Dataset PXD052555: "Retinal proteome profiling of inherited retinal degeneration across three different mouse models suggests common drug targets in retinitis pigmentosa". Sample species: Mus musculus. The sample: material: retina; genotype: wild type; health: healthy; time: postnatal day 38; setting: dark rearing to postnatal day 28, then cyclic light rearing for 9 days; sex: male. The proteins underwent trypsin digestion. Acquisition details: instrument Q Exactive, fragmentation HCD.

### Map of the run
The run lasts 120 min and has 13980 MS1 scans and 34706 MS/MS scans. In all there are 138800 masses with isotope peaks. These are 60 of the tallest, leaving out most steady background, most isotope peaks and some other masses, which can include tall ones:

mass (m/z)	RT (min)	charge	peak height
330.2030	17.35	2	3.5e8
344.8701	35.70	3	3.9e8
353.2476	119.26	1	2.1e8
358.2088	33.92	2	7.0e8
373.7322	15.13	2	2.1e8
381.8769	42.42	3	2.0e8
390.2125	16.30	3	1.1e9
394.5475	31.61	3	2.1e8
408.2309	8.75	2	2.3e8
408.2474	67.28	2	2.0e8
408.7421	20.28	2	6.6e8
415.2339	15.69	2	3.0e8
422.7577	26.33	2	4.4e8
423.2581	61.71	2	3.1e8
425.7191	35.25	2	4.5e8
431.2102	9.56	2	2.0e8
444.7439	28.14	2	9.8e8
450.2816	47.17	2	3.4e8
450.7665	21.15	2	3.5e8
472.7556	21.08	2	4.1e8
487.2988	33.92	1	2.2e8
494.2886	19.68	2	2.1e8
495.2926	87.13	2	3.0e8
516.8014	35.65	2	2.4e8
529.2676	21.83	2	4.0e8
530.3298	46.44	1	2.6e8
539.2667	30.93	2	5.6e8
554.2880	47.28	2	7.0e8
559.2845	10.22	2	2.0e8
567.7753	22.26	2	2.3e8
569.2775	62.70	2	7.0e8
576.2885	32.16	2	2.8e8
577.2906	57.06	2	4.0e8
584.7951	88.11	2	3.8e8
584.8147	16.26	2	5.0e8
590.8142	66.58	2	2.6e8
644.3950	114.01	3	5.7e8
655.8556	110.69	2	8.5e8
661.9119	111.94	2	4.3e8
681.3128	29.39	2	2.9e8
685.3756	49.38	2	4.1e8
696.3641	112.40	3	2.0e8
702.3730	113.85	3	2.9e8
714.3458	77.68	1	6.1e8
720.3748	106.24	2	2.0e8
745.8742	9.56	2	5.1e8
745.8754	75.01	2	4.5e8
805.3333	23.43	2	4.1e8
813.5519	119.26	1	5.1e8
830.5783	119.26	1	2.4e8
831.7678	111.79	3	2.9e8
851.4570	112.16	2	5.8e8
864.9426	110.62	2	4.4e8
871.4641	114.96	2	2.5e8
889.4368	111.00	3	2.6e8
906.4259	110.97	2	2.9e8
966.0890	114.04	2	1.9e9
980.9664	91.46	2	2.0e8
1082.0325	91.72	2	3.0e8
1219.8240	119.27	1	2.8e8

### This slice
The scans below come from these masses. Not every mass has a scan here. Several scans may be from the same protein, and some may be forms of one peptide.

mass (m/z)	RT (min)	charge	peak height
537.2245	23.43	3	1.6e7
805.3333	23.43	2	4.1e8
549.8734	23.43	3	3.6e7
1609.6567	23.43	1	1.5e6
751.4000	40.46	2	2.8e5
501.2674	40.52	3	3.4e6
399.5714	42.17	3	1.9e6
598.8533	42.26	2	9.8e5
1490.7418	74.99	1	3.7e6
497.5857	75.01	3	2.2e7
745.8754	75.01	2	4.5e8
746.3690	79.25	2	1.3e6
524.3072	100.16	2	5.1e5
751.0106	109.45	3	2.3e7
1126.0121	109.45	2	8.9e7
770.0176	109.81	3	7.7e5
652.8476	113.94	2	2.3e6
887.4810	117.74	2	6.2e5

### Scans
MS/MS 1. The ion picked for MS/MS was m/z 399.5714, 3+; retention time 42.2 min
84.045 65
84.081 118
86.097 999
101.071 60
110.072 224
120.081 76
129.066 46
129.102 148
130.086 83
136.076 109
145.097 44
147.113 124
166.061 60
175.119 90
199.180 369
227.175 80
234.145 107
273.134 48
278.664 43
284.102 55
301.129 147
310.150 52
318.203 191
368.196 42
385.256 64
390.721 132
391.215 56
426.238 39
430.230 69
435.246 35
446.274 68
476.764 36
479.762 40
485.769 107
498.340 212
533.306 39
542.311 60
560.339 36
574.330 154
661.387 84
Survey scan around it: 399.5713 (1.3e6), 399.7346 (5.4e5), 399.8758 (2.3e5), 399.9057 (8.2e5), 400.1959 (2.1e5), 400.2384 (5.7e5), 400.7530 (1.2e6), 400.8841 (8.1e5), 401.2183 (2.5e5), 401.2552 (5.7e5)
Fragment assignments: immonium L/I (86.097); a2 (199.180); immonium H (110.072); y1-H2O (129.102); y8-H2O²⁺ (390.721); y1 (147.113); immonium K-NH3 (84.081); y10²⁺ (485.769); y2 (234.145); y7 (661.387); y1-NH3 (130.086); b2 (227.175); y11²⁺ (542.311); y8-NH3²⁺ (391.215); int(TAH) (310.150); y11-H2O²⁺ (533.306); y9-H2O²⁺ (426.238); y6 (560.339); y10-H2O²⁺ (476.764); y9²⁺ (435.246)
Leading candidate: LLTAHTAAALSK
Certainty: high, 99%
Next best: none found

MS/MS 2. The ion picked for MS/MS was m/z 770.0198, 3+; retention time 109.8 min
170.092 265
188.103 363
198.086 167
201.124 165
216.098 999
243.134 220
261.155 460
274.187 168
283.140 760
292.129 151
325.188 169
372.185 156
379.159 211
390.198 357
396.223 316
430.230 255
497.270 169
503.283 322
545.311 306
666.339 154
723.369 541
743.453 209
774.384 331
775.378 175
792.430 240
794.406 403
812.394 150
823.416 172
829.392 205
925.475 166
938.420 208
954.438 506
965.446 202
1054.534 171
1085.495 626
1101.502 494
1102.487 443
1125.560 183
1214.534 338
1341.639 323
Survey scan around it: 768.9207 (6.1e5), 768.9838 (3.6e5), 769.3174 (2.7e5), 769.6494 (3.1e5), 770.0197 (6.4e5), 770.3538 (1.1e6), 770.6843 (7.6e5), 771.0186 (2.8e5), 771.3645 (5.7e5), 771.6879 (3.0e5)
Fragment assignments: b2 (216.098); int(PGQ) (283.140); y7 (723.369); y9 (954.438); y10 (1101.502); y3 (261.155); y8 (794.406); a2 (188.103); y4 (390.198); y11-H2O (1214.534); b7 (774.384); y5 (503.283); int(PGQI) (396.223); int(QITS) (430.230); int(LE) (243.134); b3 (379.159); y18²⁺ (965.446); int(PGQIT) (497.270); b2-H2O (198.086); y4-H2O (372.185); y6 (666.339); int(AGY) (292.129)
Leading candidate: (cam)-SAYPGQITSNMFC(cam)AGYLEGGK
Certainty: medium, 70%
Next best: none found

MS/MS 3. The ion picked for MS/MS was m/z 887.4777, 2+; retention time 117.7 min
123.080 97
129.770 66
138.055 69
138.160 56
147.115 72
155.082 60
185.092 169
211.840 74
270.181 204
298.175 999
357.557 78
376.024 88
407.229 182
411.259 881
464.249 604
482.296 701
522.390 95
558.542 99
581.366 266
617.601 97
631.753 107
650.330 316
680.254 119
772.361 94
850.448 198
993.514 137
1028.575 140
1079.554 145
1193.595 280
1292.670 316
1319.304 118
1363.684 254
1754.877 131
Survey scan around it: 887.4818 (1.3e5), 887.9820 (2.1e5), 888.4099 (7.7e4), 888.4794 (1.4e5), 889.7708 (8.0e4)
Fragment assignments: b3 (298.175); b4 (411.259); b5 (482.296); y4 (464.249); y5 (650.330); y12 (1292.670); y11 (1193.595); b6 (581.366); y13 (1363.684); a3 (270.181); y7 (850.448); y3 (407.229); b2 (185.092); y10 (1079.554); y1 (147.115); int(GP) (155.082)
Leading candidate: (ac)-AALLAVNSAASLWGPYK
Certainty: high, 99%
Next best: none found

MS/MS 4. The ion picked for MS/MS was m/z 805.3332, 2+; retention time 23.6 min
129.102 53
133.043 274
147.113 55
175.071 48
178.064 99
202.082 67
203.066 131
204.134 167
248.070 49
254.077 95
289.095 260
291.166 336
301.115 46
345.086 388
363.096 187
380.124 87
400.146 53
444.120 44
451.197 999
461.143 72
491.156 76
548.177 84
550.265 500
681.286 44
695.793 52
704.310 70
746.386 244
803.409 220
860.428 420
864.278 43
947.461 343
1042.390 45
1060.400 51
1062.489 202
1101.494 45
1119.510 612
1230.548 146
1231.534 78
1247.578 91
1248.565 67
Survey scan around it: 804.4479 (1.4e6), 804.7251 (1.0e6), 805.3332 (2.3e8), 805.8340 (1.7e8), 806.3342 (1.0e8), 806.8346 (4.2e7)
Fragment assignments: y4 (451.197); y12 (1119.510); y5 (550.265); y9 (860.428); b3-H2O (345.086); y10 (947.461); y3 (291.166); immonium C(cam) (133.043); int(C(cam)Q) (289.095); y7 (746.386); y8 (803.409); y11 (1062.489); b3 (363.096); y2 (204.134); y13-NH3 (1230.548); b2 (203.066); y13 (1247.578); b5 (548.177); b4 (491.156); int(C(cam)QGD) (461.143); y14²⁺ (704.310); int(SGG) (202.082); y1 (147.113); y1-H2O (129.102); y14-NH3²⁺ (695.793); b11 (1060.400); int(SC(cam)) (248.070); a2 (175.071); int(QGD) (301.115); b11-H2O (1042.390); y12-H2O (1101.494); b9 (864.278)
Leading candidate: DSC(cam)QGDSGGPVVC(cam)SGK
Certainty: high, 99%
Next best: none found

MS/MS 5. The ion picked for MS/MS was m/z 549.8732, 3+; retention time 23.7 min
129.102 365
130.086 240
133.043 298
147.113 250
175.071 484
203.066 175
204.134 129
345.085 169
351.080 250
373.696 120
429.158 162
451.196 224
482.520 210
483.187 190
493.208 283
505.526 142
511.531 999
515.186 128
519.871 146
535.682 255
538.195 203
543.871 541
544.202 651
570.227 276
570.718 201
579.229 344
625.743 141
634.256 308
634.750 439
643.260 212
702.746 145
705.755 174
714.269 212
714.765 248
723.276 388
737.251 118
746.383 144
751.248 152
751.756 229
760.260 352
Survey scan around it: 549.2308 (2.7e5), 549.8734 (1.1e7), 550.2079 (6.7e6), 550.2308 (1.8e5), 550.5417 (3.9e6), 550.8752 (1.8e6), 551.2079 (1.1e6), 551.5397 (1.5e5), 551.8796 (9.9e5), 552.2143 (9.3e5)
Fragment assignments: y15³⁺ (511.531); precursor-NH3³⁺ (544.202); precursor-H2O³⁺ (543.871); a2 (175.071); y13-NH3²⁺ (634.750); y14²⁺ (723.276); y1-H2O (129.102); y12²⁺ (579.229); y13-H2O²⁺ (634.256); immonium C(cam) (133.043); y12-H2O²⁺ (570.227); y1 (147.113); y14-NH3²⁺ (714.765); y1-NH3 (130.086); y4 (451.196); y13²⁺ (643.260); y14-H2O²⁺ (714.269); y14³⁺ (482.520); y12-NH3²⁺ (570.718); b2 (203.066); b3-H2O (345.085); y7 (746.383); y2 (204.134); y7²⁺ (373.696)
Leading candidate: DSC(cam)QGDSGGPVVC(cam)SGK with a calcium ion in place of two protons (+37.947 Da); the site is not settled
Certainty: low, 40%
Next best: none found

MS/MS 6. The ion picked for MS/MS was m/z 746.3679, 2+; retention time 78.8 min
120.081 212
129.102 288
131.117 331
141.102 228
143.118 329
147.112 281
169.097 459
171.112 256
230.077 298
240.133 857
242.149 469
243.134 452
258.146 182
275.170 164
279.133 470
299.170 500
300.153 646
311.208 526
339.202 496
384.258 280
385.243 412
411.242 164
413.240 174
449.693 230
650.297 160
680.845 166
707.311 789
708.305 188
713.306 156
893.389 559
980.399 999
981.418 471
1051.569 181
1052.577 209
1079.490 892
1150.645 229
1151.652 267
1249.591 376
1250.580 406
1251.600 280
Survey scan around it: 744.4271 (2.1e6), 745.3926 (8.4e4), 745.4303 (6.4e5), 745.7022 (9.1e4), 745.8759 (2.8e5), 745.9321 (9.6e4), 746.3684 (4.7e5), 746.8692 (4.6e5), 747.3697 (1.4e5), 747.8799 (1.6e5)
Fragment assignments: y10 (1079.490); y7 (707.311); b3 (300.153); y8 (893.389); b2 (243.134); a4 (385.243); y12 (1249.591); y1-H2O (129.102); y1 (147.112); y2-NH3 (258.146); b4 (413.240); y2 (275.170); y6 (650.297)
Leading candidate: LQ(deam)GIVSWGSGC(cam)AQK
Certainty: fairly high, 90%
Next best: none found

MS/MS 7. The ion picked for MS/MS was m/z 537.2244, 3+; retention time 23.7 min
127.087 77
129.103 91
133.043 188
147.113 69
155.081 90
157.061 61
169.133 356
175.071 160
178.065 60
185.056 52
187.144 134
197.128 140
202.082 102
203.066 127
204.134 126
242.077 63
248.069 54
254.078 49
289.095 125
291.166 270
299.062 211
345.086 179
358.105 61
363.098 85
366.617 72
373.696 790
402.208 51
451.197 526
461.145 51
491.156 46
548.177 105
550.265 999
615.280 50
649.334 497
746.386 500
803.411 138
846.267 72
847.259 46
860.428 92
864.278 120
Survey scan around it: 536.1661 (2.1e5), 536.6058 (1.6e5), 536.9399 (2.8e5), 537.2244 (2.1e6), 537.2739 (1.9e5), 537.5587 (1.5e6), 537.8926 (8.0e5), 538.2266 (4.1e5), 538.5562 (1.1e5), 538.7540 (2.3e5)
Same neutral mass as scan 4, in a different charge state and at about the same time. The peaks in common include that scan's y1, y2, y3, y4, y5, y7, y8 and y9.
Fragment assignments: y5 (550.265); y7²⁺ (373.696); y4 (451.197); y7 (746.386); y6 (649.334); int(PV-CO) (169.133); y3 (291.166); immonium C(cam) (133.043); b3-H2O (345.086); a2 (175.071); int(PV) (197.128); y8 (803.411); b2 (203.066); y2 (204.134); int(C(cam)Q) (289.095); b9 (864.278); b5 (548.177); int(SGG) (202.082); y9 (860.428); y1-H2O (129.103); int(GP) (155.081); b3 (363.098); int(GP-CO) (127.087); b9-H2O (846.267); y1 (147.113); int(SC(cam)) (248.069); b2-H2O (185.056); int(C(cam)QGD) (461.145); y8²⁺ (402.208); y13-H2O²⁺ (615.280); b4 (491.156); b9-NH3 (847.259)
Leading candidate: DSC(cam)QGDSGGPVVC(cam)SGK
Certainty: high, 99%
Next best: none found

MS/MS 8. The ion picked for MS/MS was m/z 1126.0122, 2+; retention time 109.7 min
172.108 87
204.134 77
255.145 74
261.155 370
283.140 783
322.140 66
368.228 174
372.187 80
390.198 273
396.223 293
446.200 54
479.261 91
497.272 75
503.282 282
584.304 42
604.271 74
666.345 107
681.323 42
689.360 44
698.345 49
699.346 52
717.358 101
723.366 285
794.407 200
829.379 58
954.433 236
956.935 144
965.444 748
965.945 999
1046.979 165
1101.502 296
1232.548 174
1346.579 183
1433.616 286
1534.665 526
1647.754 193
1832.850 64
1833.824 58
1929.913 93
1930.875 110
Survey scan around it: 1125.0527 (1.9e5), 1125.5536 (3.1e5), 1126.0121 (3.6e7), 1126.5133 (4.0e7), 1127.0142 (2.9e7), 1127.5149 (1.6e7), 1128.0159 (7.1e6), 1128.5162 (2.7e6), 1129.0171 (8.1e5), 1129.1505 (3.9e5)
Fragment assignments: y18²⁺ M+1 (965.945); int(PGQ) (283.140); y18²⁺ (965.444); y14 (1534.665); y3 (261.155); y10 (1101.502); int(PGQI) (396.223); y13 (1433.616); y7 (723.366); y5 (503.282); y4 (390.198); y9 (954.433); y8 (794.407); y15 (1647.754); y12 (1346.579); y11 (1232.548); y19²⁺ (1046.979); y18-NH3²⁺ (956.935); y6 (666.345); b7 (717.358); y4-H2O (372.187); y2 (204.134); int(PGQIT) (497.272); b6 (604.271); b3 (322.140); int(YPGQ) (446.200); b7-H2O (699.346); a7 (689.360); int(PGQITS) (584.304)
Leading candidate: SAYPGQITSNMFC(cam)AGYLEGGK
Certainty: high, 99%
Next best: none found

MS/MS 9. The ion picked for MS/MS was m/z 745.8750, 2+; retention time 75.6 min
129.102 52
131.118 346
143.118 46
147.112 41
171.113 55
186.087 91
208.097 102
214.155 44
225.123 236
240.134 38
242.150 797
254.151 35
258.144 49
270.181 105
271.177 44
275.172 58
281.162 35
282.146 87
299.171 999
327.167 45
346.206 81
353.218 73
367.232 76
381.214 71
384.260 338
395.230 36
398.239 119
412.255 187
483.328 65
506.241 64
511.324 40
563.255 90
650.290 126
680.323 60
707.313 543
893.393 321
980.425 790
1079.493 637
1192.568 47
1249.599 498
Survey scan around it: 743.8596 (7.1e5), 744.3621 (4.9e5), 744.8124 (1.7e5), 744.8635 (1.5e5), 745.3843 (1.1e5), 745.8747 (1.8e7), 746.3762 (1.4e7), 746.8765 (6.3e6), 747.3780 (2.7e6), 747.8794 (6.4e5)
Compared with scan 6, the neutral mass is about 0.99 Da lighter. Shared peaks include that scan's y1, y2, y6, y7, y8, y10 and y12. Shifted by that mass: scan 6's b2 to 242.150, b3 to 299.171, b4 to 412.255.
Fragment assignments: b3 (299.171); b2 (242.150); y9 (980.425); y10 (1079.493); y7 (707.313); y12 (1249.599); a4 (384.260); y8 (893.393); b2-NH3 (225.123); b4 (412.255); y6 (650.290); int(QGIV) (398.239); int(GIV) (270.181); int(QG) (186.087); y5 (563.255); b3-NH3 (282.146); y3 (346.206); a5 (483.328); y4 (506.241); y13-H2O²⁺ (680.323); y2 (275.172); int(GI) (171.113); y1-H2O (129.102); y2-NH3 (258.144); y11 (1192.568); int(GI-CO) (143.118); a2 (214.155); a3 (271.177); y1 (147.112); b5 (511.324); b4-NH3 (395.230); b3-H2O (281.162)
Leading candidate: LQGIVSWGSGC(cam)AQK
Certainty: high, 99%
Next best: none found

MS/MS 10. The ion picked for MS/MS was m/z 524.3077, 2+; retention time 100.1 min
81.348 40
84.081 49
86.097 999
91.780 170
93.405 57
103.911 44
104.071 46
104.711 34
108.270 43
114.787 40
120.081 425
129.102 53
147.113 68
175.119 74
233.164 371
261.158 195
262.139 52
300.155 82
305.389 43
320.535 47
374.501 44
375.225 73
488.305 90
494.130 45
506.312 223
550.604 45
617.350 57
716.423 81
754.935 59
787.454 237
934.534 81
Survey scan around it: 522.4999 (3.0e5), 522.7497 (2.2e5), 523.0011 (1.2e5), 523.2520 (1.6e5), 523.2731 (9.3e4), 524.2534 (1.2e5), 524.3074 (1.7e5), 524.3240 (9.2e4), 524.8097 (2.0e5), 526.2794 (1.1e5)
Fragment assignments: immonium L/I (86.097); immonium F (120.081); a2 (233.164); y7 (787.454); b2 (261.158); y4 (488.305); int(AVE) (300.155); y8 (934.534); y6 (716.423); y3 (375.225); y1 (147.113); y5 (617.350); y1-H2O (129.102); y2 (262.139); immonium K-NH3 (84.081)
Leading candidate: IFAVEILDK
Certainty: high, 99%
Next best: none found

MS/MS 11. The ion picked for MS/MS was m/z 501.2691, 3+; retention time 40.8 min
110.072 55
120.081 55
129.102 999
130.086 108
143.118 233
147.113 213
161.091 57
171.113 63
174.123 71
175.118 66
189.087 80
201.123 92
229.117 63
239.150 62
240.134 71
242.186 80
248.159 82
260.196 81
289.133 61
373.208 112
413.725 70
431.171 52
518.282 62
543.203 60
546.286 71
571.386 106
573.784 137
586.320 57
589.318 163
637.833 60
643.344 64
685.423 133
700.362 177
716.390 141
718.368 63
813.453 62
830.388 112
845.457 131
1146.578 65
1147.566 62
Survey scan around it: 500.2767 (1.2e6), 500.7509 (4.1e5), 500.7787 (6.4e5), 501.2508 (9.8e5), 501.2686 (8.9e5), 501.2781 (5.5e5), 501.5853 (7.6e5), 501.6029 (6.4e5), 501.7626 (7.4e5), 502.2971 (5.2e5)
Fragment assignments: y1-H2O (129.102); y1 (147.113); y10²⁺ (573.784); y3 (373.208); y1-NH3 (130.086); y11²⁺ (637.833)
Leading candidate: VQKPPTDVTYPEK
Certainty: fairly high, 90%
Next best: none found

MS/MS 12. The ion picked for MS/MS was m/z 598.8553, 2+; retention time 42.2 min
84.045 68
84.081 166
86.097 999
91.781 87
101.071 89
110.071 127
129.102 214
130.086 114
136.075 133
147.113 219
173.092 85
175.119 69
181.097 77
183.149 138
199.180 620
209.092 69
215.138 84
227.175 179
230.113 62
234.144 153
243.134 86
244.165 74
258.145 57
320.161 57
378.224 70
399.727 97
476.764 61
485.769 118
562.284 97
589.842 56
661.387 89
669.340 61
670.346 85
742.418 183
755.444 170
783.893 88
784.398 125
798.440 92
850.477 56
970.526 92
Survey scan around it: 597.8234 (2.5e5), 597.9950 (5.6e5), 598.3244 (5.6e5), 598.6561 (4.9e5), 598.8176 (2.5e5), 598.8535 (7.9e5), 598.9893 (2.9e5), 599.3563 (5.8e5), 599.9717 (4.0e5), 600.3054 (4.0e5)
Same neutral mass as scan 1, at another charge and at about the same time. The peaks in common include that scan's b2, y1, y2, y7 and y10²⁺.
Fragment assignments: immonium L/I (86.097); a2 (199.180); y1 (147.113); y1-H2O (129.102); b2 (227.175); immonium K-NH3 (84.081); y2 (234.144); immonium H (110.071); y10²⁺ (485.769); y1-NH3 (130.086); y8²⁺ (399.727); y8 (798.440); y10 (970.526); y7 (661.387); int(TA) (173.092); int(LT) (215.138); y10-H2O²⁺ (476.764); b9 (850.477); precursor-H2O²⁺ (589.842)
Leading candidate: LLTAHTAAALSK
Certainty: high, 99%
Next best: none found

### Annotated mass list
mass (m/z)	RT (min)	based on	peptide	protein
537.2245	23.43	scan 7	DSC(cam)QGDSGGPVVC(cam)SGK	PRSS1 of Bos taurus, a contaminant
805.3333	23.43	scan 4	DSC(cam)QGDSGGPVVC(cam)SGK	PRSS1 of Bos taurus, a contaminant
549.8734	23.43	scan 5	DSC(cam)QGDSGGPVVC(cam)SGK plus a calcium ion in place of two protons (+37.947 Da), site not determined (only a guess)	PRSS1 of Bos taurus, a contaminant, if the peptide is right
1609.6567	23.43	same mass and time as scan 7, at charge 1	DSC(cam)QGDSGGPVVC(cam)SGK	PRSS1 of Bos taurus, a contaminant
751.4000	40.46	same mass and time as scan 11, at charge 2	VQKPPTDVTYPEK	Ndufv3
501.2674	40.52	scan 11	VQKPPTDVTYPEK	Ndufv3
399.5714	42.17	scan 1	LLTAHTAAALSK	Ndufv3
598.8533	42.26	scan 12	LLTAHTAAALSK	Ndufv3
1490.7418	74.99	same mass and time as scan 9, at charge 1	LQGIVSWGSGC(cam)AQK	PRSS1 of Bos taurus, a contaminant
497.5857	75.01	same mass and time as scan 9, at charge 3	LQGIVSWGSGC(cam)AQK	PRSS1 of Bos taurus, a contaminant
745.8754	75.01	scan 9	LQGIVSWGSGC(cam)AQK	PRSS1 of Bos taurus, a contaminant
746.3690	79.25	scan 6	LQ(deam)GIVSWGSGC(cam)AQK	PRSS1 of Bos taurus, a contaminant
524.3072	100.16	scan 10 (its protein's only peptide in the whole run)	IFAVEILDK	Tdrd7 (rests on one peptide)
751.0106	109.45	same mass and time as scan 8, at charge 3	SAYPGQITSNMFC(cam)AGYLEGGK	PRSS1 of Bos taurus, a contaminant
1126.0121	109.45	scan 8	SAYPGQITSNMFC(cam)AGYLEGGK	PRSS1 of Bos taurus, a contaminant
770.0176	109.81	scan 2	(cam)-SAYPGQITSNMFC(cam)AGYLEGGK (uncertain)	PRSS1 of Bos taurus, a contaminant, if the peptide is right
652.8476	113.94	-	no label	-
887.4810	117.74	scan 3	(ac)-AALLAVNSAASLWGPYK	Nup205

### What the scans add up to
- Scans 1, 11 and 12: 2 peptides of NADH:ubiquinone oxidoreductase core subunit V3 (Ndufv3, Q3U422). These scans cover residues 67-78 and 212-224 of its 468 residues.
- Scans 4, 6, 7, 8 and 9: 3 peptides of Serine protease 1 (PRSS1, P00760, Bos taurus), a common contaminant. These scans cover residues 173-223 of its 246 residues. Scans 2 and 5 may belong here too.